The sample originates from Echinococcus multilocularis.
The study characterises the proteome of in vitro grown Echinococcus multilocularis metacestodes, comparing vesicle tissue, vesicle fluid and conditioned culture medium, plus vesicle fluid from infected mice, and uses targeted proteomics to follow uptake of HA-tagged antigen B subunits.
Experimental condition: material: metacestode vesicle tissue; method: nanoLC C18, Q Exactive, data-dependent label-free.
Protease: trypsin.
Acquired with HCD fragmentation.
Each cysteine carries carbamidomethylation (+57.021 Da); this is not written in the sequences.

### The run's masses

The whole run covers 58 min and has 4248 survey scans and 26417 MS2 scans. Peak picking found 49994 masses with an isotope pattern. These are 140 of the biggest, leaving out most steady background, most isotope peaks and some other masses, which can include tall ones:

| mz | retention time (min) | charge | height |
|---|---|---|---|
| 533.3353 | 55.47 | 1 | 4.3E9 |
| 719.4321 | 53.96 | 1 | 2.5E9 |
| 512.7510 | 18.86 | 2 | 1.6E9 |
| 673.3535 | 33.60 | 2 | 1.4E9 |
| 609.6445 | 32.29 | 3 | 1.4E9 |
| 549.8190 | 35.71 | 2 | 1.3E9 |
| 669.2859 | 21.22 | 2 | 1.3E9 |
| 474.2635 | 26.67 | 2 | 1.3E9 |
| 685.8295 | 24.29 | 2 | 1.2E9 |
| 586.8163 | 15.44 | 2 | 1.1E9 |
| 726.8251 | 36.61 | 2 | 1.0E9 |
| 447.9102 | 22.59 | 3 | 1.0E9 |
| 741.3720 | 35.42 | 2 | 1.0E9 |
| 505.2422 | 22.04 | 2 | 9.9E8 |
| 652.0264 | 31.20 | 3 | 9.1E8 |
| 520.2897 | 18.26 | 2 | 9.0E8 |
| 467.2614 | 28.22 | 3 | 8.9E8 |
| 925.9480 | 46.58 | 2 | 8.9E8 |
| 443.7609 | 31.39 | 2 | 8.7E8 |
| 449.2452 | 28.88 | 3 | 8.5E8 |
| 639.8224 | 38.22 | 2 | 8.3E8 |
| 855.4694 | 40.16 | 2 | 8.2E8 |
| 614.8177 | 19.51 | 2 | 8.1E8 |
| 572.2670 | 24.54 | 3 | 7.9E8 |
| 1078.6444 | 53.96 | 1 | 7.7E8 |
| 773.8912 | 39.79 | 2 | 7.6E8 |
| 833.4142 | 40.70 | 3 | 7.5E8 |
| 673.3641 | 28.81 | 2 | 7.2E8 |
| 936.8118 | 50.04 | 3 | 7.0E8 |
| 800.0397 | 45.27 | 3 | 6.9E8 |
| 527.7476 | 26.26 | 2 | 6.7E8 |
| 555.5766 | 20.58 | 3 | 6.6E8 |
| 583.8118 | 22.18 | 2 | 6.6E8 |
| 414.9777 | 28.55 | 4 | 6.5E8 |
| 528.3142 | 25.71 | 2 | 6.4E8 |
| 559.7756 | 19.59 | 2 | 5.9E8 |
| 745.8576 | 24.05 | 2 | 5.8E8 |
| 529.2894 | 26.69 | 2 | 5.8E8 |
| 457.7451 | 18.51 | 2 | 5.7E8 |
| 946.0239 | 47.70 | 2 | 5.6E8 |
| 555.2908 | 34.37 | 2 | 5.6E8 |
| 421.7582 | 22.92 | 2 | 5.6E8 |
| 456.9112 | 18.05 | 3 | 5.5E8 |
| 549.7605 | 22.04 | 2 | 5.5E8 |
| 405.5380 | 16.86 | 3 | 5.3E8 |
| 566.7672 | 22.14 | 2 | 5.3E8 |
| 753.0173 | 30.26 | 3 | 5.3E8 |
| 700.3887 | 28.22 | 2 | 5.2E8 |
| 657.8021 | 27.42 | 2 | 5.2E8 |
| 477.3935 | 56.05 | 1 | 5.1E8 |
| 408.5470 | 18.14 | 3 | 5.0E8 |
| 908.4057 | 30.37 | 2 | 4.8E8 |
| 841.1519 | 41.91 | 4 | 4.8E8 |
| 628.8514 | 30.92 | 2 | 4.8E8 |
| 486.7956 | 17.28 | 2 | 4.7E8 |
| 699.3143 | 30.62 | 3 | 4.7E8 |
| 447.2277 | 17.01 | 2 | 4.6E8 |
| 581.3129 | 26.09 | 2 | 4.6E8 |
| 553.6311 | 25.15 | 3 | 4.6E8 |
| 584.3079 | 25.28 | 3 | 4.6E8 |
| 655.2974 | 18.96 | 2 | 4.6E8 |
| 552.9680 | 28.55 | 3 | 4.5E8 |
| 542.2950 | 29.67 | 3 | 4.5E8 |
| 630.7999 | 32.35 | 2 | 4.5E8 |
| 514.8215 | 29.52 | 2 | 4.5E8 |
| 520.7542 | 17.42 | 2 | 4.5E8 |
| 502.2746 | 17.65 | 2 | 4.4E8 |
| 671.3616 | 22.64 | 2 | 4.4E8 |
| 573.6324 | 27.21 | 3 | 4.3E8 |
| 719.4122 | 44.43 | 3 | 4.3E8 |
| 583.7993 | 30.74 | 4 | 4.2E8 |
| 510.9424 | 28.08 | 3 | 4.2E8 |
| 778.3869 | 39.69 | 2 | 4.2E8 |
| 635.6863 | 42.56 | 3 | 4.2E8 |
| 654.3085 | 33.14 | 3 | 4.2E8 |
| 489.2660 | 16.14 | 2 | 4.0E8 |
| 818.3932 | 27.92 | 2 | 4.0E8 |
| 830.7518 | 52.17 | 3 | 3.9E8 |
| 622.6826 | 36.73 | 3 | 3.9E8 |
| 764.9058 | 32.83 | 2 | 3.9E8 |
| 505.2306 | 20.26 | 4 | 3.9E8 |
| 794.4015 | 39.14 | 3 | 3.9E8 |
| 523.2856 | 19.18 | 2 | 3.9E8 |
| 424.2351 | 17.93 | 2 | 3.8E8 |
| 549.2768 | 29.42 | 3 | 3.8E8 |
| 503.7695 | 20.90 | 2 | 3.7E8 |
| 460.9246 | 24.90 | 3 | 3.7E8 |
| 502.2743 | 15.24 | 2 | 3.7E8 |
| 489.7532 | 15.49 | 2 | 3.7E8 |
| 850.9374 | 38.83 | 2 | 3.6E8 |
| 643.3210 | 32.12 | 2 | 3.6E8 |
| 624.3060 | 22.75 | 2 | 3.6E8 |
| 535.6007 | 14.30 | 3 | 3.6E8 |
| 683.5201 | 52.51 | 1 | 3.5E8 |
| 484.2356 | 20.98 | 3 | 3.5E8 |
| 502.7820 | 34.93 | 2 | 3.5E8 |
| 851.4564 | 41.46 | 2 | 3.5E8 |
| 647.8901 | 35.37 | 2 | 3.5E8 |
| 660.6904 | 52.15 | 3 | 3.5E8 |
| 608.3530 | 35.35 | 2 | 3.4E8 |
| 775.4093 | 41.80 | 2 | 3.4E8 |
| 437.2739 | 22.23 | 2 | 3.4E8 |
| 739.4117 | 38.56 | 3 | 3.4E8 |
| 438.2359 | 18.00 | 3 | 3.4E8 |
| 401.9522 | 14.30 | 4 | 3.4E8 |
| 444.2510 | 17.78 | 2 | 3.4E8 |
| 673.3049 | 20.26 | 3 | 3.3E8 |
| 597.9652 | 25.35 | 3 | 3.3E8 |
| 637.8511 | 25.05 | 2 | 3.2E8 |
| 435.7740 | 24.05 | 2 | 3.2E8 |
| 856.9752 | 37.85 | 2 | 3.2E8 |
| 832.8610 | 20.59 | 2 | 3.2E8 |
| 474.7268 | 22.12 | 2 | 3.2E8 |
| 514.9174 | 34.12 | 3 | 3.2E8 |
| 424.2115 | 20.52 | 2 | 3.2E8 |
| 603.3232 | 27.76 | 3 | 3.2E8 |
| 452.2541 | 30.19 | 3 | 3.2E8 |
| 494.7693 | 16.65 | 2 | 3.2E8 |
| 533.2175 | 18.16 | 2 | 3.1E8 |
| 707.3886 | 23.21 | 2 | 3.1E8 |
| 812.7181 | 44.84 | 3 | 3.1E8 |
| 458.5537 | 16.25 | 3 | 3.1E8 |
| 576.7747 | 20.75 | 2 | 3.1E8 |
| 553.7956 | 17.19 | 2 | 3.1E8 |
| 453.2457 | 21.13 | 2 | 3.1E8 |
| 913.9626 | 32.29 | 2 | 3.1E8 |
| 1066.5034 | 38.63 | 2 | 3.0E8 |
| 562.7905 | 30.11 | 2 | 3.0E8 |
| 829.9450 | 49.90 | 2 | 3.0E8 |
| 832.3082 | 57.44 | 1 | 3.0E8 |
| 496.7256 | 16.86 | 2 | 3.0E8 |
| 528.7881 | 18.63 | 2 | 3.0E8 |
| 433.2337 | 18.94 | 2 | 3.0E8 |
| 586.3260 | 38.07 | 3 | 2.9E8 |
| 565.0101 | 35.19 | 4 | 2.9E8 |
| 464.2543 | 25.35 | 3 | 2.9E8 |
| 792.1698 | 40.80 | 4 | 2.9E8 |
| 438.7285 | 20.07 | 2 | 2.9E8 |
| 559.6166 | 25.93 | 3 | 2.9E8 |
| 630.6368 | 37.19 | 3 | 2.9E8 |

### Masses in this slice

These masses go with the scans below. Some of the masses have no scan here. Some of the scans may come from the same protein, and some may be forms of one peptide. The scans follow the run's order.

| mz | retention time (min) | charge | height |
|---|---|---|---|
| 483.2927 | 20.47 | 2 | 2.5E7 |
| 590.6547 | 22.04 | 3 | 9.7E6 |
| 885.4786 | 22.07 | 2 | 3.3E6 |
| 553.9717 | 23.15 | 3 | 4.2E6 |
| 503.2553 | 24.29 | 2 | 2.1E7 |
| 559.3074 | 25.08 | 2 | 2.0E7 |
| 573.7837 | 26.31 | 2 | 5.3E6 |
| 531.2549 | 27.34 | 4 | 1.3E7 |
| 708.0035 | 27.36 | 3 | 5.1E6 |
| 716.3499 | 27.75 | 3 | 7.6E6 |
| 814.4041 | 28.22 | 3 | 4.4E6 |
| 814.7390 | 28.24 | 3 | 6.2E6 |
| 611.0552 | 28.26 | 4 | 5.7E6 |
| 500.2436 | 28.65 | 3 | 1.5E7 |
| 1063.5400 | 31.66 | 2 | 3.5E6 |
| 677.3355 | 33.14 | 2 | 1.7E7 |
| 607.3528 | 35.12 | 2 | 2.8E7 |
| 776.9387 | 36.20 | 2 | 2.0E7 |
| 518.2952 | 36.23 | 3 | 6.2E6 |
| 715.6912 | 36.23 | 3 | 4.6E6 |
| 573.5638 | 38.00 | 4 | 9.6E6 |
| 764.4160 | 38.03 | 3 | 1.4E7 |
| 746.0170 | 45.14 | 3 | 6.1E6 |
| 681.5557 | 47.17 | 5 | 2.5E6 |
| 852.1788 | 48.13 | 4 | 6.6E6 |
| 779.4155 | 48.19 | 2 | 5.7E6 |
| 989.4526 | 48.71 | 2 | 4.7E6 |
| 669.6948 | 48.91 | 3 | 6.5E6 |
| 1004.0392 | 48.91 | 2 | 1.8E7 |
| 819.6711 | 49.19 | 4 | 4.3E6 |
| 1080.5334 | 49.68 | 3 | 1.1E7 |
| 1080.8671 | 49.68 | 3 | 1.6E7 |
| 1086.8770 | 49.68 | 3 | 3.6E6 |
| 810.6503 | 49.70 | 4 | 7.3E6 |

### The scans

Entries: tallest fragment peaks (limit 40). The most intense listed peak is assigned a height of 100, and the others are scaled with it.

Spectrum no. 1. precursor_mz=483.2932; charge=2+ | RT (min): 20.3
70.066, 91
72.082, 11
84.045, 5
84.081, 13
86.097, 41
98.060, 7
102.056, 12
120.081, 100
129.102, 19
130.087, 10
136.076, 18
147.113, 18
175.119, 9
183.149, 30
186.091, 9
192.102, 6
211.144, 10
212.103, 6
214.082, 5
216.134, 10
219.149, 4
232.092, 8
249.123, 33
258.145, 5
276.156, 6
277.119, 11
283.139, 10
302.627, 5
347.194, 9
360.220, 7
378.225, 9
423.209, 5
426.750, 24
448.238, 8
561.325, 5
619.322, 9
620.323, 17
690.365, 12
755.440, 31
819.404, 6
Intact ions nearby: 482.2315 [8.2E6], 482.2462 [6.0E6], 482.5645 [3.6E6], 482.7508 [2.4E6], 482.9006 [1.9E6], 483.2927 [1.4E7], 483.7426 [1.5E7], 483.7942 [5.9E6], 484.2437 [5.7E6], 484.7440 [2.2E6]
Peaks accounted for: 70.066 is Imm-P; 84.081 is Imm-K-NH3; 86.097 is Imm-L/I; 129.102 is y_1-H2O; 130.087 is y_1-NH3; 147.113 is y_1; 183.149 is a_2; 211.144 is b_2; 212.103 is int. PN; 283.139 is int. PNA; 360.220 is y_4; 378.225 is y_8^2; 426.750 is y_9^2; 755.440 is y_8
Ranking:
- LPPNAIAAAK | 0.90
Probable co-eluting peptide: FEELTAEK [z=2] - 276.156 is y_2; 277.119 is b_2; 347.194 is y_3; 448.238 is y_4; 561.325 is y_5; 690.365 is y_6; 819.404 is y_7

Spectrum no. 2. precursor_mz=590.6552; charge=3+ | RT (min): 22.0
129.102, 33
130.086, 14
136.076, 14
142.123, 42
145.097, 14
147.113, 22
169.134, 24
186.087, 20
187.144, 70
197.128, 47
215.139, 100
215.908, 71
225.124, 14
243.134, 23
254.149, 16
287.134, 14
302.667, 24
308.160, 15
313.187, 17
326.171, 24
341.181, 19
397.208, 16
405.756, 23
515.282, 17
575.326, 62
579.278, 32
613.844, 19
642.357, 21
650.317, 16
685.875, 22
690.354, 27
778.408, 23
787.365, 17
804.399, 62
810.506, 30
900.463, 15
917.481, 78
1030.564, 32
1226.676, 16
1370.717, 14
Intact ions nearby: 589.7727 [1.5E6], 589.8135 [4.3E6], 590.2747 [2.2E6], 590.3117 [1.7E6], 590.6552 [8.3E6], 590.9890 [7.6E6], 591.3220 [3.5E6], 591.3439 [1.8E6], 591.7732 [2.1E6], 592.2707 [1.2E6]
Peaks accounted for: 129.102 is y_1-H2O; 130.086 is y_1-NH3; 147.113 is y_1; 186.087 is int. GQ; 187.144 is a_2; 197.128 is b_2-H2O; 215.139 is b_2; 254.149 is b_3-H2O; 287.134 is int. TGQ; 341.181 is int. SGPV; 575.326 is y_6; 613.844 is y_12^2; 642.357 is y_13^2; 685.875 is y_14^2; 690.354 is y_7; 778.408 is y_16^2; 787.365 is y_8-NH3; 804.399 is y_8; 900.463 is y_9-NH3; 917.481 is y_9; 1030.564 is y_10; 1226.676 is y_12
Ranking:
- ITGQSGPVILNDGTGGRK | 0.99

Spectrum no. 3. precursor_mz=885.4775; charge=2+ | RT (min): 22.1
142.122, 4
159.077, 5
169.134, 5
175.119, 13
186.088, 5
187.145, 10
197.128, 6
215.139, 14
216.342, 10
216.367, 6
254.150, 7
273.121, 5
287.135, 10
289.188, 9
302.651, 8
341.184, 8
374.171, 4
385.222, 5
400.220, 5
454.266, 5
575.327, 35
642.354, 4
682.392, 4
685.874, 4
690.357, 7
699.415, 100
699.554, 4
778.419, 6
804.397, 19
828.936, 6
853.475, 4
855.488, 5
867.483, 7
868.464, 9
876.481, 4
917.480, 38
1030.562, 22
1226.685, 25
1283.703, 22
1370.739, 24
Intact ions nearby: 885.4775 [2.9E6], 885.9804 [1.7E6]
Same neutral mass as scan 2, in a different charge state and at about the same time. Shared peaks include that scan's y_7, y_8, y_9, y_10, y_12, y_13^2, y_14^2 and y_16^2.
Peaks accounted for: 159.077 is int. TG; 186.088 is int. GQ; 187.145 is a_2; 197.128 is b_2-H2O; 215.139 is b_2; 254.150 is b_3-H2O; 273.121 is int. GQS; 287.135 is int. TGQ; 341.184 is int. SGPV; 400.220 is b_4; 575.327 is y_6; 642.354 is y_13^2; 685.874 is y_14^2; 690.357 is y_7; 778.419 is y_16^2; 804.397 is y_8; 828.936 is y_17^2; 853.475 is b_9; 876.481 is prec-H2O^2; 917.480 is y_9; 1030.562 is y_10; 1226.685 is y_12; 1283.703 is y_13; 1370.739 is y_14
Ranking:
- ITGQSGPVILNDGTGGRK | 0.99

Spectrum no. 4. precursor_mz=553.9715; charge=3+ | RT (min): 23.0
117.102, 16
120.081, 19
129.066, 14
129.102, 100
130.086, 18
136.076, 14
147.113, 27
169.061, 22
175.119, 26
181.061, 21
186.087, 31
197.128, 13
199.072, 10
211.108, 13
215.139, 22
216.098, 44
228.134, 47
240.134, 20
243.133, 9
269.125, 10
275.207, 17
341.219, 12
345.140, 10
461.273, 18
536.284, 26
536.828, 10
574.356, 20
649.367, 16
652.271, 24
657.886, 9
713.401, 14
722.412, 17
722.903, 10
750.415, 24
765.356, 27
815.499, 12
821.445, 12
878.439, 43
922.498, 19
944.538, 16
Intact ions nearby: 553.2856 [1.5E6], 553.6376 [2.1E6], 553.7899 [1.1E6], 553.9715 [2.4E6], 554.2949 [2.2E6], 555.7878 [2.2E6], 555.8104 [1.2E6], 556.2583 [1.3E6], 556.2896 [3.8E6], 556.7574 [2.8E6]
Peaks accounted for: 129.102 is y_1-H2O; 130.086 is y_1-NH3; 147.113 is y_1; 199.072 is b_2-NH3; 216.098 is b_2; 275.207 is y_2; 345.140 is b_3; 461.273 is y_4; 536.828 is y_9^2; 574.356 is y_5; 649.367 is y_11-NH3^2; 657.886 is y_11^2; 713.401 is y_12-H2O^2; 722.412 is y_12^2; 815.499 is y_7; 944.538 is y_8
Ranking:
- SQELEKELQLGEKK with an M+1 precursor | 0.99

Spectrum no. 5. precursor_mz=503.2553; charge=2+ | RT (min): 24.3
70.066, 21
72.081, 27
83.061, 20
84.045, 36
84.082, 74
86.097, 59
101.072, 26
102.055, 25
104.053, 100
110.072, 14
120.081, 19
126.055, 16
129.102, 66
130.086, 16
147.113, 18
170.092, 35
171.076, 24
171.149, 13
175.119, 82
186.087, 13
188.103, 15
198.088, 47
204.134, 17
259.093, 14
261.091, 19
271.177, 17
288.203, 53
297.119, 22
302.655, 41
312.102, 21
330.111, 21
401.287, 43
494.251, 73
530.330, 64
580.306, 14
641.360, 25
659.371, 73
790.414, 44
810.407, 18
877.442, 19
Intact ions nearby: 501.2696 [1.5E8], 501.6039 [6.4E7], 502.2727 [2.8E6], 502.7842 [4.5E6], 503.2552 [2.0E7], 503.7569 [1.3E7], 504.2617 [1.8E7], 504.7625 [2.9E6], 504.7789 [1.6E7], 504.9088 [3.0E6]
Peaks accounted for: 84.045 is Imm-E-H2O; 86.097 is Imm-L/I; 101.072 is a_1; 102.055 is Imm-E; 104.053 is Imm-M; 175.119 is y_1; 188.103 is a_2; 198.088 is b_2-H2O; 259.093 is int. EE; 261.091 is int. ME; 271.177 is y_2-NH3; 288.203 is y_2; 330.111 is b_3-NH3; 401.287 is y_3; 494.251 is prec-H2O^2; 530.330 is y_4; 641.360 is y_5-H2O; 659.371 is y_5; 790.414 is y_6; 877.442 is y_7
Ranking:
- QSMEEIIR | 0.99

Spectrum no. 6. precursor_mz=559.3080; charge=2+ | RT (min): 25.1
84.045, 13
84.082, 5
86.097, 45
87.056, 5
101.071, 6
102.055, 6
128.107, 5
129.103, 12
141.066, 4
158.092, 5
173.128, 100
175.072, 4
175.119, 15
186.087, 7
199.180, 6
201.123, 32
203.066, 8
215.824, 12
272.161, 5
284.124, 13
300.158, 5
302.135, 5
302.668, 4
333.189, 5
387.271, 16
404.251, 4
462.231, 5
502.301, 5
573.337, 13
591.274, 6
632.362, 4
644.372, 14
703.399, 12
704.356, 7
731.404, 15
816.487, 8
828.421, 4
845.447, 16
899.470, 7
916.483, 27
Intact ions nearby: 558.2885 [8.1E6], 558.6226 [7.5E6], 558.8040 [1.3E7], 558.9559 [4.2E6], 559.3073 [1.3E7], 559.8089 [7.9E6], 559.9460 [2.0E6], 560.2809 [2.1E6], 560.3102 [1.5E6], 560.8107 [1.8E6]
Peaks accounted for: 84.045 is Imm-E-H2O; 84.082 is Imm-K-NH3; 86.097 is Imm-L/I; 102.055 is Imm-E; 129.103 is y_1-H2O; 175.072 is a_2; 203.066 is b_2; 284.124 is b_3-H2O; 300.158 is int. LAD; 302.135 is b_3; 404.251 is y_3; 632.362 is y_5; 703.399 is y_6; 816.487 is y_7
Ranking:
- DSVLADLKEK | 0.90
Probable co-eluting peptide: SIANSAADIVR [z=2] - 175.119 is y_1; 201.123 is b_2; 272.161 is b_3; 387.271 is y_3; 502.301 is y_4; 573.337 is y_5; 644.372 is y_6; 731.404 is y_7; 845.447 is y_8; 916.483 is y_9

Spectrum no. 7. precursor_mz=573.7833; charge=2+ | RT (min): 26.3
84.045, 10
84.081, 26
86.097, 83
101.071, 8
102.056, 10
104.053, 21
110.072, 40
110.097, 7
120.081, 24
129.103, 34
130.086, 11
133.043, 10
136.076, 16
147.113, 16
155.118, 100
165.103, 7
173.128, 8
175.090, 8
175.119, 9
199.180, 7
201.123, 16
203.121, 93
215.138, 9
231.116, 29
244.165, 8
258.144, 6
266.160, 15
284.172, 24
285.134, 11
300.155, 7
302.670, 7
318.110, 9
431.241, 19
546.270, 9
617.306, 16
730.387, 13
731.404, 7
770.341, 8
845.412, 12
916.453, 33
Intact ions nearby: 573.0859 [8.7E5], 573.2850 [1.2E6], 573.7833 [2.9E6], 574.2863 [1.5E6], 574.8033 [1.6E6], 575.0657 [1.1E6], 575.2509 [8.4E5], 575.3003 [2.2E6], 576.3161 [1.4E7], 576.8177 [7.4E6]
Peaks accounted for: 84.081 is Imm-K-NH3; 86.097 is Imm-L/I; 104.053 is Imm-M; 110.072 is Imm-H; 120.081 is Imm-F; 129.103 is y_1-H2O; 130.086 is y_1-NH3; 147.113 is y_1; 203.121 is a_2; 231.116 is b_2; 266.160 is y_2-H2O; 284.172 is y_2; 285.134 is int. FH; 300.155 is y_5-H2O^2; 318.110 is int. MAD; 431.241 is y_3; 546.270 is y_4; 617.306 is y_5; 730.387 is y_6; 845.412 is y_7; 916.453 is y_8
Ranking:
- VMADLADFHK | 0.99

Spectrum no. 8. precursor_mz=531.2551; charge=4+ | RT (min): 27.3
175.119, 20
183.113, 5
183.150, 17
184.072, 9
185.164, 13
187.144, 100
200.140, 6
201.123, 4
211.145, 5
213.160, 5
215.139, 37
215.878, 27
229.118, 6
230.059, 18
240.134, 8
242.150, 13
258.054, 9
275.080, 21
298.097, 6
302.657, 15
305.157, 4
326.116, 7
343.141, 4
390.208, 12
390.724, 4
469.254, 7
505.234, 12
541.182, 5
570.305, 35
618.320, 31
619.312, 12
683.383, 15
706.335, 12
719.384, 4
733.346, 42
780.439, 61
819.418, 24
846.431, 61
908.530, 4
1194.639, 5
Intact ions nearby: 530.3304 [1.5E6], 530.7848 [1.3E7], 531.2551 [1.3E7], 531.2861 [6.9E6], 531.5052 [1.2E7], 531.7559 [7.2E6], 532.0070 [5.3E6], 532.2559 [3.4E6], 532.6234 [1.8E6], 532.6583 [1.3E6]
Peaks accounted for: 175.119 is y_1; 258.054 is b_2-NH3; 275.080 is b_2; 305.157 is y_2-NH3; 390.724 is y_6^2; 469.254 is y_3; 570.305 is y_4; 683.383 is y_5; 780.439 is y_6; 908.530 is y_7
Ranking:
- CNIGDCHATGQKPITFFR | 0.90

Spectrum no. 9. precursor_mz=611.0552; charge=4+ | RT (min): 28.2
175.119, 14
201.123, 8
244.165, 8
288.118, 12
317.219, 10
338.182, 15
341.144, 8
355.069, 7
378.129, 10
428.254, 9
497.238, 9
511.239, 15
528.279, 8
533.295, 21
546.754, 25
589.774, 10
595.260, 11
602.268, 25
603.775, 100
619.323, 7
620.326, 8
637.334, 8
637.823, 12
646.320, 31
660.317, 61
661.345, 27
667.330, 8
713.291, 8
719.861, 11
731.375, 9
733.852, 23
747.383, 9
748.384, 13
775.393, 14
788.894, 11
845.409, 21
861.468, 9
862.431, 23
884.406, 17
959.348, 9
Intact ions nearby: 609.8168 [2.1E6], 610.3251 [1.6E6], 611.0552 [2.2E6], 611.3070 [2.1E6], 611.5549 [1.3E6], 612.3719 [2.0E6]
Peaks accounted for: 201.123 is int. LS; 288.118 is int. ASE; 317.219 is y_3; 428.254 is y_4-H2O; 511.239 is b_9^2; 533.295 is y_5; 546.754 is b_10^2; 595.260 is b_11-NH3^2; 602.268 is b_5; 603.775 is b_11^2; 660.317 is b_12^2; 661.345 is y_7; 733.852 is b_13^2; 775.393 is y_8; 845.409 is y_9-NH3; 862.431 is y_9; 884.406 is b_8
Ranking:
- CRDGIPANHANIFLSNGASEAVK | 0.99

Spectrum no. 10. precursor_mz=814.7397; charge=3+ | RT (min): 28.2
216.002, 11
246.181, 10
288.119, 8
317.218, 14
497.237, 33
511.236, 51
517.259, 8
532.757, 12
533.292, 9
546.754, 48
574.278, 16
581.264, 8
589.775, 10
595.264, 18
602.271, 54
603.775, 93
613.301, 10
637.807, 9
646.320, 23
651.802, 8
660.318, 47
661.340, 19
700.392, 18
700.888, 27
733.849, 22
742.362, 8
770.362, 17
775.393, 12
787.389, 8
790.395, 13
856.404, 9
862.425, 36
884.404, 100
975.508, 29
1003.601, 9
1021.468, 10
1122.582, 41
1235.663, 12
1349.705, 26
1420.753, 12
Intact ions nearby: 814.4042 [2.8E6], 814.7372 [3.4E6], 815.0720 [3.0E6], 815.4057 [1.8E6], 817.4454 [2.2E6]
Peaks accounted for: 246.181 is y_2; 288.119 is int. ASE; 317.218 is y_3; 511.236 is b_9^2; 533.292 is y_5; 546.754 is b_10^2; 574.278 is a_5; 595.264 is b_11-NH3^2; 602.271 is b_5; 603.775 is b_11^2; 651.802 is b_12-NH3^2; 660.318 is b_12^2; 733.849 is b_13^2; 742.362 is a_7; 770.362 is b_7; 775.393 is y_8; 790.395 is b_14^2; 856.404 is a_8; 862.425 is y_9; 884.404 is b_8; 975.508 is y_10; 1021.468 is b_9; 1122.582 is y_11; 1235.663 is y_12; 1349.705 is y_13; 1420.753 is y_14
Ranking:
- CRDGIPANHANIFLSNGASEAVK with an M+1 precursor | 0.99

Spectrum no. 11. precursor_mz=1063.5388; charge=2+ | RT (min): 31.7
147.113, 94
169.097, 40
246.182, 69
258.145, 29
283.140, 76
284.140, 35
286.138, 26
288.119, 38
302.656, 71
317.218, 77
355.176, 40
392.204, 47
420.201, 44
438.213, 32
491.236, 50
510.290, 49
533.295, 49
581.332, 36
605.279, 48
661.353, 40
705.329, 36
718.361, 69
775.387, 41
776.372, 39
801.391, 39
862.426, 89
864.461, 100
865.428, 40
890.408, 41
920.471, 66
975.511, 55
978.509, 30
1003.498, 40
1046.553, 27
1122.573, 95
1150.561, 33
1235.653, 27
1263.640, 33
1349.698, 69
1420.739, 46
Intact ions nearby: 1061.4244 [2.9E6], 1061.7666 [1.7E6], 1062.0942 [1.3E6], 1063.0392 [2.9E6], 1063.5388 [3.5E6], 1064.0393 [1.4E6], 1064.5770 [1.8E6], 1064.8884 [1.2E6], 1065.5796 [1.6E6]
Peaks accounted for: 147.113 is y_1; 169.097 is int. PA; 246.182 is y_2; 258.145 is a_3; 283.140 is int. PAN; 286.138 is b_3; 288.119 is int. ASE; 317.218 is y_3; 420.201 is int. PANH; 491.236 is int. PANHA; 533.295 is y_5; 605.279 is int. PANHAN; 661.353 is y_7; 705.329 is b_7; 775.387 is y_8; 776.372 is b_8; 862.426 is y_9; 890.408 is b_9; 920.471 is y_18^2; 975.511 is y_10; 1003.498 is b_10; 1122.573 is y_11; 1150.561 is b_11; 1235.653 is y_12; 1263.640 is b_12; 1349.698 is y_13; 1420.739 is y_14
Ranking:
- DGIPANHANIFLSNGASEAVK with an M+1 precursor | 0.99

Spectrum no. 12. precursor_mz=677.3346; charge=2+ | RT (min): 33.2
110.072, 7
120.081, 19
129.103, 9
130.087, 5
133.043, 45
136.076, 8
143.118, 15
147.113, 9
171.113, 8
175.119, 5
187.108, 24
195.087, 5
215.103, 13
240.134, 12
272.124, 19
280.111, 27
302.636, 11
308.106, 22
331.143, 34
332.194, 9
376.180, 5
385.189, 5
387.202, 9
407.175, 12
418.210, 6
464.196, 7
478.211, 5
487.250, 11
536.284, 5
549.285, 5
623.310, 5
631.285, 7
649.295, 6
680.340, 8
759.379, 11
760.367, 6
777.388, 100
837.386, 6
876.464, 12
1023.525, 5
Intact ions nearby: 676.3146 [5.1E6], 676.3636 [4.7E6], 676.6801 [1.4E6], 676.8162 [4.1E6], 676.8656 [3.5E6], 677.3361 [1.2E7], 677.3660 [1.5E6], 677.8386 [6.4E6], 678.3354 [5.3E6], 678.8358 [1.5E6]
Peaks accounted for: 120.081 is Imm-F; 129.103 is y_1-H2O; 130.087 is y_1-NH3; 133.043 is Imm-C(cam); 143.118 is a_2; 147.113 is y_1; 171.113 is b_2; 280.111 is int. CF-CO; 308.106 is int. CF; 331.143 is b_3; 332.194 is y_3; 407.175 is int. CFV; 478.211 is b_4; 536.284 is y_5; 623.310 is y_6; 680.340 is y_7; 759.379 is y_8-H2O; 760.367 is y_8-NH3; 777.388 is y_8; 876.464 is y_9; 1023.525 is y_10
Ranking:
- GICFVPGSGFGQK | 0.99

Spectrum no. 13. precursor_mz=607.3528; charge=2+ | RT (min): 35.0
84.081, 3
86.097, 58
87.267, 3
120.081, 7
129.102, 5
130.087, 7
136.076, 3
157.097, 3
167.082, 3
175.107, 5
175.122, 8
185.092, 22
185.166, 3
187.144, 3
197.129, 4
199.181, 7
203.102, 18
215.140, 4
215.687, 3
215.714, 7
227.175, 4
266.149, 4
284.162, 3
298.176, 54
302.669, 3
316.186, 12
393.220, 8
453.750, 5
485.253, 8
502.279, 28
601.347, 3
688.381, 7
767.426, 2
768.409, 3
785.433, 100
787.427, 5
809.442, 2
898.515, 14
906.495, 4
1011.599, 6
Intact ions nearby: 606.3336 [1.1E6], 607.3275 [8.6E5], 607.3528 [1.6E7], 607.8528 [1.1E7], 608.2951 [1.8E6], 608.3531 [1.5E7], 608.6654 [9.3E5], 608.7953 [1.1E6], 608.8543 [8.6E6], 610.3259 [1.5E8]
Peaks accounted for: 86.097 is Imm-L/I; 175.107 is a_2; 175.122 is y_1; 185.092 is b_2-H2O; 187.144 is int. TI-CO; 197.129 is int. VP; 199.181 is int. IL-CO; 203.102 is b_2; 215.140 is int. TI; 227.175 is int. IL; 266.149 is int. PSV-H2O; 284.162 is int. PSV; 298.176 is b_3-H2O; 316.186 is b_3; 393.220 is y_7^2; 485.253 is y_4-NH3; 502.279 is y_4; 601.347 is y_5; 688.381 is y_6; 767.426 is y_7-H2O; 768.409 is y_7-NH3; 785.433 is y_7; 898.515 is y_8; 1011.599 is y_9
Ranking:
- TTILPSVPVMR | 0.99

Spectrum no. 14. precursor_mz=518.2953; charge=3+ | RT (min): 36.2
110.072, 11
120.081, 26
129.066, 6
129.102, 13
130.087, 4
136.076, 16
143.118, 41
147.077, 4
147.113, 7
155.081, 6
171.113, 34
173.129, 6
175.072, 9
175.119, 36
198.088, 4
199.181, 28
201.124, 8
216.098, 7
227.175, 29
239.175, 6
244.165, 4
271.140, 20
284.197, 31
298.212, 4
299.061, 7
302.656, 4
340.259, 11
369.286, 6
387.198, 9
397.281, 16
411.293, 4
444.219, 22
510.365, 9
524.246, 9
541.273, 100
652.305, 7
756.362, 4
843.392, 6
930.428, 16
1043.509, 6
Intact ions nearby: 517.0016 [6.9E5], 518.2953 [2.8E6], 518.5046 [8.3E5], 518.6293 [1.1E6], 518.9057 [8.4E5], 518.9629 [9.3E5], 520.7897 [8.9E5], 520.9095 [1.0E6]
Peaks accounted for: 143.118 is a_2; 147.077 is int. SS-CO; 155.081 is int. PG; 171.113 is b_2; 173.129 is int. LS-CO; 175.072 is int. SS; 175.119 is y_1; 198.088 is int. SQ-H2O; 199.181 is int. LL-CO; 201.124 is int. LS; 216.098 is int. SQ; 227.175 is int. LL; 271.140 is y_5^2; 284.197 is b_3; 340.259 is int. LLL; 369.286 is a_4; 387.198 is y_3; 397.281 is b_4; 444.219 is y_4; 510.365 is b_5; 524.246 is y_5-NH3; 541.273 is y_5; 652.305 is y_6-NH3; 756.362 is y_7; 843.392 is y_8; 930.428 is y_9; 1043.509 is y_10
Ranking:
- AVLLLLSSSQPGPDR | 0.99

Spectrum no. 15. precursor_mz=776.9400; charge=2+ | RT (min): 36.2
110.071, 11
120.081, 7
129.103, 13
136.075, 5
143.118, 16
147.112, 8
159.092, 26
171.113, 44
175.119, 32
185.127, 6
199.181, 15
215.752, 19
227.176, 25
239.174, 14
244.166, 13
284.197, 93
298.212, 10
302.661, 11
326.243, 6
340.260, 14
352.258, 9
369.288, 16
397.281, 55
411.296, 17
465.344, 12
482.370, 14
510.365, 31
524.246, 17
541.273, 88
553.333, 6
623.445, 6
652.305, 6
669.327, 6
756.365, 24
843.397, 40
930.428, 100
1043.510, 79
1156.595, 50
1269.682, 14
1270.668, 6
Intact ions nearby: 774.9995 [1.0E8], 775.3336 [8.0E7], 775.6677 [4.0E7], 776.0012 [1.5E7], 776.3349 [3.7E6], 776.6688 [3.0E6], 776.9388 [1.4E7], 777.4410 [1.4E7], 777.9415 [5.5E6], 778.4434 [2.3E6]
The same neutral mass as scan 14, in a different charge state and at about the same time. The peaks in common include that scan's b_4, b_5, y_1, y_5, y_7, y_8, y_9 and y_10.
Peaks accounted for: 143.118 is a_2; 171.113 is b_2; 175.119 is y_1; 199.181 is int. LL-CO; 227.176 is int. LL; 284.197 is b_3; 326.243 is int. VLL; 340.260 is int. LLL; 369.288 is a_4; 397.281 is b_4; 482.370 is a_5; 510.365 is b_5; 524.246 is y_5-NH3; 541.273 is y_5; 623.445 is b_6; 652.305 is y_6-NH3; 669.327 is y_6; 756.365 is y_7; 843.397 is y_8; 930.428 is y_9; 1043.510 is y_10; 1156.595 is y_11; 1269.682 is y_12
Ranking:
- AVLLLLSSSQPGPDR | 0.99

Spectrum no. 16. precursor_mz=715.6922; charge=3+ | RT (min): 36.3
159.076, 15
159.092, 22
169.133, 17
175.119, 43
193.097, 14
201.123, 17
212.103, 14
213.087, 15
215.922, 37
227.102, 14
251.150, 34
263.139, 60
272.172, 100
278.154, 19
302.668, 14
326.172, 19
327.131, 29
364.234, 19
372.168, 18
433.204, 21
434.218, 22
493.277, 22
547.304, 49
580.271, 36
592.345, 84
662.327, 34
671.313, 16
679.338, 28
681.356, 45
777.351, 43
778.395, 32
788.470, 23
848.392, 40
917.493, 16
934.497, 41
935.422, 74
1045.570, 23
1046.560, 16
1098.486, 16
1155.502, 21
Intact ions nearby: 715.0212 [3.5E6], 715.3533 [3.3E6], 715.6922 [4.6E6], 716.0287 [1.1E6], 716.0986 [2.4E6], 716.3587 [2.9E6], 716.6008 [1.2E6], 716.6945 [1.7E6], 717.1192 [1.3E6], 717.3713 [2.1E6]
Peaks accounted for: 159.076 is int. SA; 175.119 is y_1; 251.150 is b_2; 326.172 is int. EVP; 364.234 is b_3; 434.218 is y_3; 493.277 is b_4; 547.304 is y_4; 592.345 is b_5; 662.327 is y_5; 777.351 is y_6; 788.470 is b_7; 848.392 is y_7; 935.422 is y_8; 1045.570 is b_10; 1098.486 is y_9; 1155.502 is y_10
Ranking:
- IHLEVPVEAGYSADDLCVR with an M+2 precursor | 0.99

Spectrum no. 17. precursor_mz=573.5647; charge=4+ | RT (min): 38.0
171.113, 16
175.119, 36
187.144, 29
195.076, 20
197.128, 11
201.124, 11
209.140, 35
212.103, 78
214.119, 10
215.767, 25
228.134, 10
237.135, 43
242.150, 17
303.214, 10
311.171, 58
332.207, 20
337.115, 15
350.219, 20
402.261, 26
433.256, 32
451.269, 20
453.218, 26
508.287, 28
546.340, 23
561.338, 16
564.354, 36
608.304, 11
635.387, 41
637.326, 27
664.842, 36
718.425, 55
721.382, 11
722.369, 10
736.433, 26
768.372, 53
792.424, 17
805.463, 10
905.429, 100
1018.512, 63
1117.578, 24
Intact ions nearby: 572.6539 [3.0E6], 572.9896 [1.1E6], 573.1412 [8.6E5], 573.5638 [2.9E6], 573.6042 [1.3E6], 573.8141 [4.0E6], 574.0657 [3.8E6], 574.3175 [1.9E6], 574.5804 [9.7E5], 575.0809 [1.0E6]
Peaks accounted for: 171.113 is int. AV; 175.119 is y_1; 209.140 is a_2; 212.103 is int. NP; 214.119 is int. NV; 228.134 is int. IN; 237.135 is b_2; 311.171 is int. PNV; 332.207 is b_3-H2O; 350.219 is b_3; 433.256 is b_4-H2O; 451.269 is b_4; 453.218 is y_7^2; 508.287 is y_4; 546.340 is b_5-H2O; 564.354 is b_5; 635.387 is b_6; 637.326 is y_5; 664.842 is y_11^2; 718.425 is b_7-H2O; 736.433 is b_7; 768.372 is y_6; 905.429 is y_7; 1018.512 is y_8; 1117.578 is y_9
Ranking:
- HVLTLATINPNVIHMEYAVR | 0.99

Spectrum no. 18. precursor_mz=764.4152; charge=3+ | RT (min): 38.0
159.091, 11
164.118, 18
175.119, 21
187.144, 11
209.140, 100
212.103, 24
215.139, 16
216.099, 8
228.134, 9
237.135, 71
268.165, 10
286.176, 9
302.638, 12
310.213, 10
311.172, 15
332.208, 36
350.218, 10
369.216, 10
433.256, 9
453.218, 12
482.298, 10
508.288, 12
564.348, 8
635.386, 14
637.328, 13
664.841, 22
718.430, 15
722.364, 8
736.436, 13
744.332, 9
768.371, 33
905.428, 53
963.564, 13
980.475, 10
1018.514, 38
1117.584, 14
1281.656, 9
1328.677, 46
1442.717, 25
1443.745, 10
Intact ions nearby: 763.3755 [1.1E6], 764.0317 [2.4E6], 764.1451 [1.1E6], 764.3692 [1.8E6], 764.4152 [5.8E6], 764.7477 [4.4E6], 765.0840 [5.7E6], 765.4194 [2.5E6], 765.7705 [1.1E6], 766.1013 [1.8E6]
Same neutral mass as scan 17, at another charge and at about the same time. Shared peaks include that scan's y_4, y_5, y_6, y_7, y_7^2, y_8, y_9 and y_11^2.
Peaks accounted for: 175.119 is y_1; 187.144 is int. LT-CO; 209.140 is a_2; 212.103 is int. NP; 215.139 is int. LT; 228.134 is int. IN; 237.135 is b_2; 268.165 is int. TLA-H2O; 286.176 is int. TLA; 311.172 is int. PNV; 332.208 is b_3-H2O; 350.218 is b_3; 433.256 is b_4-H2O; 453.218 is y_7^2; 508.288 is y_4; 564.348 is b_5; 635.386 is b_6; 637.328 is y_5; 664.841 is y_11^2; 718.430 is b_7-H2O; 736.436 is b_7; 768.371 is y_6; 905.428 is y_7; 963.564 is b_9; 1018.514 is y_8; 1117.584 is y_9; 1328.677 is y_11; 1442.717 is y_12
Ranking:
- HVLTLATINPNVIHMEYAVR | 0.99

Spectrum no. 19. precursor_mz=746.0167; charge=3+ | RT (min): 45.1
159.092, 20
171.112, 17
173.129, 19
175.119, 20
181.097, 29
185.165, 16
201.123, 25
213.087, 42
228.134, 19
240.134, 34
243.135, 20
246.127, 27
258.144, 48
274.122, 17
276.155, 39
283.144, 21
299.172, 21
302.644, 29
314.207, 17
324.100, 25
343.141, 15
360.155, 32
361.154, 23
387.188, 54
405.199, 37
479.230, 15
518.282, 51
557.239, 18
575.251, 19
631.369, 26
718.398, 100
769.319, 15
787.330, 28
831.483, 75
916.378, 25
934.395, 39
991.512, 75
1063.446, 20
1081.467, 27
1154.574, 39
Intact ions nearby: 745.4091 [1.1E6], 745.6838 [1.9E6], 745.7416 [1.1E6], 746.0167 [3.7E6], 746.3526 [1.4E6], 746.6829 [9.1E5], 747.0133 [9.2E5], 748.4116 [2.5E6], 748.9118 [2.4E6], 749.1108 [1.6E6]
Peaks accounted for: 173.129 is int. LS-CO; 201.123 is int. LS; 213.087 is int. PD; 240.134 is b_2-H2O; 243.135 is int. LE; 246.127 is int. CL-CO; 258.144 is b_2; 274.122 is int. CL; 276.155 is y_2; 314.207 is int. LSL; 324.100 is int. YC; 343.141 is int. CLS-H2O; 360.155 is int. PDF; 361.154 is int. CLS; 387.188 is y_3-H2O; 405.199 is y_3; 518.282 is y_4; 557.239 is b_5-H2O; 575.251 is b_5; 631.369 is y_5; 718.398 is y_6; 769.319 is b_7-H2O; 787.330 is b_7; 831.483 is y_7; 934.395 is b_8; 991.512 is y_8; 1063.446 is b_9-H2O; 1081.467 is b_9; 1154.574 is y_9
Ranking:
- EKGMEPDFFYCLSLLEEK with an M+1 precursor | 0.99

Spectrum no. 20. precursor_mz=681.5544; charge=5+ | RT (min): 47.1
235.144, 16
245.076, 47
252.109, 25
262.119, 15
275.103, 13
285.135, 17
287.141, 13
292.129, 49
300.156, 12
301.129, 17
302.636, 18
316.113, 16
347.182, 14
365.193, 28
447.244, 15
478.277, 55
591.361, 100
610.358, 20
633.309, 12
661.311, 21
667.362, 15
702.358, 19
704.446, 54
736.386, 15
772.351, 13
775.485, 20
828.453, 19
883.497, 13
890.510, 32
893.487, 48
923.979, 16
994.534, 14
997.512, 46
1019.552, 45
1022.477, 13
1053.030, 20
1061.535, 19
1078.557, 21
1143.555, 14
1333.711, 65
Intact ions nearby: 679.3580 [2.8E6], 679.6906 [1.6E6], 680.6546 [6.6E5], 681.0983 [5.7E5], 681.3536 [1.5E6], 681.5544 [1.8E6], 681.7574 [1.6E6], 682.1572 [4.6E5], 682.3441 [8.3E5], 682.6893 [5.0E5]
Peaks accounted for: 245.076 is int. DE; 252.109 is b_2; 262.119 is int. FN; 292.129 is int. YQ; 300.156 is int. LAD; 301.129 is int. YH; 316.113 is int. ADE; 347.182 is b_3-H2O; 365.193 is b_3; 447.244 is y_7^2; 478.277 is b_4; 591.361 is b_5; 610.358 is y_5; 667.362 is y_11^2; 704.446 is b_6; 775.485 is b_7; 890.510 is b_8; 893.487 is y_7; 923.979 is y_15^2; 994.534 is y_8; 997.512 is y_16^2; 1019.552 is b_9; 1053.030 is y_17-NH3^2; 1061.535 is y_17^2; 1333.711 is y_11
Ranking:
- HNLILLADEVYQFNVYHPEITPWTSFKK with an M+1 precursor | 0.75
- HNLILLADEVYQ[Deamidated]FNVYHPEITPWTSFKK | 0.20

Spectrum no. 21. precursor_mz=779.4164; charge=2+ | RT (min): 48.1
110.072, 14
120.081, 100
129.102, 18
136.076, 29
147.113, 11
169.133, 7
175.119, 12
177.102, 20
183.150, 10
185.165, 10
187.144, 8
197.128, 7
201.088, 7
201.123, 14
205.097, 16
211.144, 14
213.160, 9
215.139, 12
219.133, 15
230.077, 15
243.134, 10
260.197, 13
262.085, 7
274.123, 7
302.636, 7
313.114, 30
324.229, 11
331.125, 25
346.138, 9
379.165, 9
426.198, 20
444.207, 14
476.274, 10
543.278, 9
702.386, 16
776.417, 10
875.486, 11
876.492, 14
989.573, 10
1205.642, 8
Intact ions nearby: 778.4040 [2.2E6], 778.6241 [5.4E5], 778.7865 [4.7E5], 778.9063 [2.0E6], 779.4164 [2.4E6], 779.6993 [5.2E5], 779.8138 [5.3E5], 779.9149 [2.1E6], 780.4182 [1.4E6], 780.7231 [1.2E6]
Peaks accounted for: 201.123 is y_2-H2O; 219.133 is y_2; 230.077 is b_2; 313.114 is b_3-H2O; 324.229 is int. PLL; 331.125 is b_3; 379.165 is y_3; 426.198 is b_4-H2O; 444.207 is b_4; 543.278 is b_5; 702.386 is y_6
Ranking:
- DNTLVIEAPLLCTV | 0.99

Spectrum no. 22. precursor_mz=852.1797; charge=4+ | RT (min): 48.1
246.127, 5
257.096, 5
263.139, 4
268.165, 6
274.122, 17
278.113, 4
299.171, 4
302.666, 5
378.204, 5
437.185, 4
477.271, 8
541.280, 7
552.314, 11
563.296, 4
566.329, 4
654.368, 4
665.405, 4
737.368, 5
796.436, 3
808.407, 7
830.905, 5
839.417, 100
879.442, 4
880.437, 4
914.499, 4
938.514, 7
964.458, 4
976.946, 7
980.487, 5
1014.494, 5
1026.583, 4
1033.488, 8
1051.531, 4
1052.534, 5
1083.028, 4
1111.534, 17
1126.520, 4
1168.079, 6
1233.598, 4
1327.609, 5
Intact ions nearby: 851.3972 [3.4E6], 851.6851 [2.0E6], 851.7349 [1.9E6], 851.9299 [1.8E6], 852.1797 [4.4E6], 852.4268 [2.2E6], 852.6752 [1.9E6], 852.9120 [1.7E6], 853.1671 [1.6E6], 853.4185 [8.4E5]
Peaks accounted for: 246.127 is a_2; 268.165 is int. PAV; 274.122 is b_2; 299.171 is int. LGQ; 378.204 is int. LYT; 541.280 is b_5; 552.314 is y_4; 566.329 is int. PAVLGQ; 654.368 is b_6; 830.905 is y_14-NH3^2; 839.417 is y_14^2; 938.514 is b_9; 976.946 is y_16^2; 1014.494 is y_8; 1033.488 is y_17^2; 1051.531 is b_10-H2O; 1052.534 is b_10-NH3; 1083.028 is y_18^2; 1111.534 is y_19^2; 1126.520 is y_9-NH3; 1168.079 is y_20^2; 1233.598 is y_21^2; 1327.609 is y_11
Ranking:
- LCPAVLGQVMIGVICDPPRPSEPSYDLYTR with an M+2 precursor | 0.90

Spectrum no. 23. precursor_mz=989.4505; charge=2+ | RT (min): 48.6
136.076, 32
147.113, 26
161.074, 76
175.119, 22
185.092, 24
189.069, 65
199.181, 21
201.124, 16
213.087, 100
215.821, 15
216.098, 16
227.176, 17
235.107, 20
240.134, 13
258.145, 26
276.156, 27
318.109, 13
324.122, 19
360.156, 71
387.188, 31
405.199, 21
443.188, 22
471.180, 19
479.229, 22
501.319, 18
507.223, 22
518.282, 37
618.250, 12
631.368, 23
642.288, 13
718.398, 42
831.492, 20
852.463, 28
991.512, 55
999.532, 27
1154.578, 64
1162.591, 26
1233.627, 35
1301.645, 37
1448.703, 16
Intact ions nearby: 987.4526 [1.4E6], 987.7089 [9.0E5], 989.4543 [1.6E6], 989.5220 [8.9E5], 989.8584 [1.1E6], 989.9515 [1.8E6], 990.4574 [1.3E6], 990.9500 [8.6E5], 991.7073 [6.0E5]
Peaks accounted for: 136.076 is Imm-Y; 147.113 is y_1; 161.074 is a_2; 185.092 is int. PD-CO; 189.069 is b_2; 199.181 is int. LL-CO; 201.124 is int. LS; 213.087 is int. PD; 227.176 is int. LL; 258.145 is y_2-H2O; 276.156 is y_2; 318.109 is b_3; 360.156 is int. PDF; 387.188 is y_3-H2O; 405.199 is y_3; 507.223 is int. PDFF; 518.282 is y_4; 631.368 is y_5; 718.398 is y_6; 831.492 is y_7; 991.512 is y_8; 1154.578 is y_9; 1301.645 is y_10; 1448.703 is y_11
Ranking:
- GMEPDFFYCLSLLEEK | 0.99

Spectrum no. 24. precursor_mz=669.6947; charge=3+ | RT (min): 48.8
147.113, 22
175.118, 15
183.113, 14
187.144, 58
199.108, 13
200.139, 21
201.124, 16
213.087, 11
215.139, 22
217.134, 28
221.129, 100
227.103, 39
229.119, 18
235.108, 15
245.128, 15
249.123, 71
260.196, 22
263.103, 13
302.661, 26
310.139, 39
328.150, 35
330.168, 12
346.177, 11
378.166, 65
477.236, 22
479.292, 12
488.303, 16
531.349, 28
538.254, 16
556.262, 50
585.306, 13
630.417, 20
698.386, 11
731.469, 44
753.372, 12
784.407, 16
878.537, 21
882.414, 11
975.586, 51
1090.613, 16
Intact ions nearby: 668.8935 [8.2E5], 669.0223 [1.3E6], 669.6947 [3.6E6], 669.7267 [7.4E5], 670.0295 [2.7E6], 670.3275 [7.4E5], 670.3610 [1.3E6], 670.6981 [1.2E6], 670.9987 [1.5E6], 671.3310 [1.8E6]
Peaks accounted for: 147.113 is y_1; 183.113 is int. TV-H2O; 187.144 is y_3^2; 199.108 is int. PE-CO; 201.124 is int. TV; 213.087 is int. DP; 215.139 is int. TI; 217.134 is int. PF-CO; 221.129 is a_2; 227.103 is int. PE; 229.119 is int. EV; 245.128 is int. PF; 249.123 is b_2; 260.196 is y_2; 310.139 is int. PET-H2O; 328.150 is int. PET; 330.168 is int. TID; 346.177 is int. PFT; 378.166 is b_3; 477.236 is b_4; 479.292 is y_9-H2O^2; 488.303 is y_9^2; 531.349 is y_5; 556.262 is int. PETID; 630.417 is y_6; 731.469 is y_7; 878.537 is y_8; 975.586 is y_9; 1090.613 is y_10
Ranking:
- TFEVPETIDPFTVSAILK | 0.99

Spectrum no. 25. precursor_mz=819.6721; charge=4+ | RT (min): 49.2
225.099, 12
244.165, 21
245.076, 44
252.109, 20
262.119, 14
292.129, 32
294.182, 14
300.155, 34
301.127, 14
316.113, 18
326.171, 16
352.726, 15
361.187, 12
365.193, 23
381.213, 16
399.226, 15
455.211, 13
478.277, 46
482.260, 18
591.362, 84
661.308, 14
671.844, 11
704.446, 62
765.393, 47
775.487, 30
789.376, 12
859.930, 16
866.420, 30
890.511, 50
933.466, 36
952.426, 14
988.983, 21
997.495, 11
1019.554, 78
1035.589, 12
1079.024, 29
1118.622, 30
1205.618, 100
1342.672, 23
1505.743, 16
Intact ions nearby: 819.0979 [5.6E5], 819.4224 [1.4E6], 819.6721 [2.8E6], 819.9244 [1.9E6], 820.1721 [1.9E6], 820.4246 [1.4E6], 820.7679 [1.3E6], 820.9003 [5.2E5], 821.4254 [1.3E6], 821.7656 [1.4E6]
Peaks accounted for: 245.076 is int. DE; 252.109 is b_2; 262.119 is int. FN; 292.129 is int. YQ; 294.182 is y_2; 300.155 is int. LAD; 301.127 is int. YH; 316.113 is int. ADE; 352.726 is b_6^2; 361.187 is int. FNV; 365.193 is b_3; 381.213 is y_3; 478.277 is b_4; 482.260 is y_4; 591.362 is b_5; 671.844 is y_11^2; 704.446 is b_6; 765.393 is y_6; 775.487 is b_7; 859.930 is y_14^2; 890.511 is b_8; 933.466 is y_15^2; 988.983 is y_16-NH3^2; 997.495 is y_16^2; 1019.554 is b_9; 1079.024 is y_17^2; 1118.622 is b_10; 1205.618 is y_10; 1342.672 is y_11; 1505.743 is y_12
Ranking:
- HNLILLADEVYQFNVYHPEITPWTSFK with an M+1 precursor | 0.99

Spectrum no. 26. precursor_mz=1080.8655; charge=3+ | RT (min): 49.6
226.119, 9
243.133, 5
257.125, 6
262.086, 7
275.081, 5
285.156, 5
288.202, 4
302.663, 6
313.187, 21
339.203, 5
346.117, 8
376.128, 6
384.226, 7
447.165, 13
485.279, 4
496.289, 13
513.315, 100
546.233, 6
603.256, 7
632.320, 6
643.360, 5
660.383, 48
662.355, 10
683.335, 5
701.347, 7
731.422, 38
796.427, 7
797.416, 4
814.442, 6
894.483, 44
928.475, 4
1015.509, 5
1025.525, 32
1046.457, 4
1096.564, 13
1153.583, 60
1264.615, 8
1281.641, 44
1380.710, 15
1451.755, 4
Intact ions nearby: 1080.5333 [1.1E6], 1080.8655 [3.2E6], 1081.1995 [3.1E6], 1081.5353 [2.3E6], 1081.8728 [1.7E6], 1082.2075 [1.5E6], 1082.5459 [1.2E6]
Peaks accounted for: 226.119 is int. PQ; 243.133 is int. LE; 257.125 is int. QGA; 262.086 is int. TC; 275.081 is int. CN; 285.156 is int. NAV; 288.202 is y_2; 313.187 is b_3; 339.203 is int. PQI; 346.117 is int. CNA; 376.128 is int. TCN; 384.226 is b_4; 447.165 is int. TCNA; 496.289 is y_4-NH3; 513.315 is y_4; 643.360 is y_5-NH3; 660.383 is y_5; 683.335 is b_7-H2O; 701.347 is b_7; 731.422 is y_6; 796.427 is b_8-H2O; 894.483 is y_7; 928.475 is b_9; 1015.509 is b_10; 1025.525 is y_8; 1096.564 is y_9; 1153.583 is y_10; 1264.615 is y_11-NH3; 1281.641 is y_11; 1380.710 is y_12; 1451.755 is y_13
Ranking:
- AQLATDTLNSLEGVTCNAVQGAMYAFPQIR with an M+1 precursor | 0.95

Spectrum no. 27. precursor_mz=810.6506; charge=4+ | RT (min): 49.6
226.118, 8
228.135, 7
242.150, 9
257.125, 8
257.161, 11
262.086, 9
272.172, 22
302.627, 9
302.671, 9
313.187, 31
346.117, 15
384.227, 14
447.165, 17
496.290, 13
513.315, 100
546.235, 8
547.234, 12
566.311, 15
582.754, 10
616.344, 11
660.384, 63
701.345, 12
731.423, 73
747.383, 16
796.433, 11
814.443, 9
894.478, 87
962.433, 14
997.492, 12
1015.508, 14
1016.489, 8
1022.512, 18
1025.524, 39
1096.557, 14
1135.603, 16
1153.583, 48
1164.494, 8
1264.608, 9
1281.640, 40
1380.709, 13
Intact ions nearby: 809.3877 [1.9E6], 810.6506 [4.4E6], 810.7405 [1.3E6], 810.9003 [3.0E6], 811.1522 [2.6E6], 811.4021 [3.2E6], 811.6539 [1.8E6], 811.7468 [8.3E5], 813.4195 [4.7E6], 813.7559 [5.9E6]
Peaks accounted for: 226.118 is int. PQ; 228.135 is int. LN; 242.150 is int. QL; 257.125 is int. QGA; 257.161 is y_4^2; 262.086 is int. TC; 313.187 is b_3; 346.117 is int. CNA; 384.227 is b_4; 447.165 is int. TCNA; 496.290 is y_4-NH3; 513.315 is y_4; 660.384 is y_5; 701.345 is b_7; 731.423 is y_6; 894.478 is y_7; 997.492 is b_10-H2O; 1015.508 is b_10; 1025.524 is y_8; 1096.557 is y_9; 1153.583 is y_10; 1264.608 is y_11-NH3; 1281.640 is y_11; 1380.709 is y_12
Ranking:
- AQLATDTLNSLEGVTCNAVQGAMYAFPQIR | 0.90

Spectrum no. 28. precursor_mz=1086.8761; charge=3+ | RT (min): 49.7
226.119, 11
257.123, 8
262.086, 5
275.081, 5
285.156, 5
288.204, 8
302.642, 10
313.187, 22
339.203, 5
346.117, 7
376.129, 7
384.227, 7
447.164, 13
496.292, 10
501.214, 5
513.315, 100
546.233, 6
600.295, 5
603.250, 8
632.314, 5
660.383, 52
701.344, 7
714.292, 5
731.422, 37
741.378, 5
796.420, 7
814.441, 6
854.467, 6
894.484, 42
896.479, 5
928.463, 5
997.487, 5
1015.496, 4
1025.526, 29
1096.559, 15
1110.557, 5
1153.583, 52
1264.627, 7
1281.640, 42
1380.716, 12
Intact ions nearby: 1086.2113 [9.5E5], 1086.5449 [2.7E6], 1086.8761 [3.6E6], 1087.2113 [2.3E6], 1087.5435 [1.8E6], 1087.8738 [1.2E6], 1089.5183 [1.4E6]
Peaks accounted for: 226.119 is int. PQ; 257.123 is int. QGA; 262.086 is int. TC; 275.081 is int. CN; 285.156 is int. NAV; 288.204 is y_2; 313.187 is b_3; 339.203 is int. PQI; 346.117 is int. CNA; 376.129 is int. TCN; 384.227 is b_4; 447.164 is int. TCNA; 496.292 is y_4-NH3; 513.315 is y_4; 600.295 is b_6; 660.383 is y_5; 701.344 is b_7; 731.422 is y_6; 796.420 is b_8-H2O; 814.441 is b_8; 894.484 is y_7; 928.463 is b_9; 997.487 is b_10-H2O; 1015.496 is b_10; 1110.557 is b_11-H2O
Ranking:
- AQLATDTLNSLEGVTCNAVQGAM[Oxidation]YAFPQIR with an M+3 precursor | 0.80
- AQLATDTLNSLEGVTCN[Deamidated]AVQGAM[Oxidation]YAFPQIR with an M+2 precursor | 0.05

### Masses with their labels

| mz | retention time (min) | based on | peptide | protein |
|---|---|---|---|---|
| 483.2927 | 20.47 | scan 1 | LPPNAIAAAK | alanine transaminase (A0A068XV98) |
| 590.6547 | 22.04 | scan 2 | ITGQSGPVILNDGTGGRK | Major egg antigen p40 (A0A087W1D6) |
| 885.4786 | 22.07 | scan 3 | ITGQSGPVILNDGTGGRK | Major egg antigen p40 (A0A087W1D6) |
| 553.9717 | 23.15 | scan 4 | SQELEKELQLGEKK with an M+1 precursor | alanine transaminase (A0A068XV98) |
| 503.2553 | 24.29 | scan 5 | QSMEEIIR | alanine transaminase (A0A068XV98) |
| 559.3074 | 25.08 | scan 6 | DSVLADLKEK | alanine transaminase (A0A068XV98) |
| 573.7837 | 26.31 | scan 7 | VMADLADFHK | alanine transaminase (A0A068XV98) |
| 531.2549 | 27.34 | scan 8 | CNIGDCHATGQKPITFFR | alanine transaminase (A0A068XV98) |
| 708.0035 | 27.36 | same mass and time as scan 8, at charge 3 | CNIGDCHATGQKPITFFR | alanine transaminase (A0A068XV98) |
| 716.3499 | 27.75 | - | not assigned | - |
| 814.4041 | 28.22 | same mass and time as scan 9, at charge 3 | CRDGIPANHANIFLSNGASEAVK | alanine transaminase (A0A068XV98) |
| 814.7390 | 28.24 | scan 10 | CRDGIPANHANIFLSNGASEAVK with an M+1 precursor | alanine transaminase (A0A068XV98) |
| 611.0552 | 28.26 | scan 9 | CRDGIPANHANIFLSNGASEAVK | alanine transaminase (A0A068XV98) |
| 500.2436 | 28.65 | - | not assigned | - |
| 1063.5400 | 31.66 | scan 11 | DGIPANHANIFLSNGASEAVK with an M+1 precursor | alanine transaminase (A0A068XV98) |
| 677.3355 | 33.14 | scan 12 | GICFVPGSGFGQK | alanine transaminase (A0A068XV98) |
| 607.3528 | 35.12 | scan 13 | TTILPSVPVMR | alanine transaminase (A0A068XV98) |
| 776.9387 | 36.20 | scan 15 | AVLLLLSSSQPGPDR | alanine transaminase (A0A068XV98) |
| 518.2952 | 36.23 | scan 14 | AVLLLLSSSQPGPDR | alanine transaminase (A0A068XV98) |
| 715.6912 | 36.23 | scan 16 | IHLEVPVEAGYSADDLCVR with an M+2 precursor | Major egg antigen p40 (A0A087W1D6) |
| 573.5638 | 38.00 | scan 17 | HVLTLATINPNVIHMEYAVR | alanine transaminase (A0A068XV98) |
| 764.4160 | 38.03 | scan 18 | HVLTLATINPNVIHMEYAVR | alanine transaminase (A0A068XV98) |
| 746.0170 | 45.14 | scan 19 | EKGMEPDFFYCLSLLEEK with an M+1 precursor | alanine transaminase (A0A068XV98) |
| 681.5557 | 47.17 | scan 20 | HNLILLADEVYQFNVYHPEITPWTSFKK with an M+1 precursor (uncertain) | alanine transaminase (A0A068XV98) |
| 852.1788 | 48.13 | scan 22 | LCPAVLGQVMIGVICDPPRPSEPSYDLYTR with an M+2 precursor | alanine transaminase (A0A068XV98) |
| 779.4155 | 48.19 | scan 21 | DNTLVIEAPLLCTV | Major egg antigen p40 (A0A087W1D6) |
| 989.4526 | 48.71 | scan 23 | GMEPDFFYCLSLLEEK | alanine transaminase (A0A068XV98) |
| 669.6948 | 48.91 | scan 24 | TFEVPETIDPFTVSAILK | Major egg antigen p40 (A0A087W1D6) |
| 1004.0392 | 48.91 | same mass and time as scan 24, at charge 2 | TFEVPETIDPFTVSAILK | Major egg antigen p40 (A0A087W1D6) |
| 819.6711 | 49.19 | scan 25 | HNLILLADEVYQFNVYHPEITPWTSFK with an M+1 precursor | alanine transaminase (A0A068XV98) |
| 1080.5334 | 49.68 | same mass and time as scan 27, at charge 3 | AQLATDTLNSLEGVTCNAVQGAMYAFPQIR | alanine transaminase (A0A068XV98) |
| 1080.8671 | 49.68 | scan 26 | AQLATDTLNSLEGVTCNAVQGAMYAFPQIR with an M+1 precursor | alanine transaminase (A0A068XV98) |
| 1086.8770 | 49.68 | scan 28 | AQLATDTLNSLEGVTCNAVQGAM[Oxidation]YAFPQIR with an M+3 precursor (uncertain) | alanine transaminase (A0A068XV98) |
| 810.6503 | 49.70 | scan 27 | AQLATDTLNSLEGVTCNAVQGAMYAFPQIR | alanine transaminase (A0A068XV98) |

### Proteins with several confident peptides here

- Scans 1, 4, 5, 6, 7, 8, 9, 10, 11, 12, 13, 14, 15, 17, 18, 19, 20, 22, 23, 25, 26, 27 and 28: 18 peptides of alanine transaminase (EmuJ_000317500, A0A068XV98). These scans cover residues 52-71, 78-91, 99-116, 175-212, 286-293, 298-325, 382-411, 414-494, 502-512 and 514-523 of its 587 residues.
- Scans 2, 3, 16, 21 and 24: 4 peptides of Major egg antigen p40 (EmuJ_000236400, A0A087W1D6). These scans cover residues 379-415 and 451-482 of its 482 residues.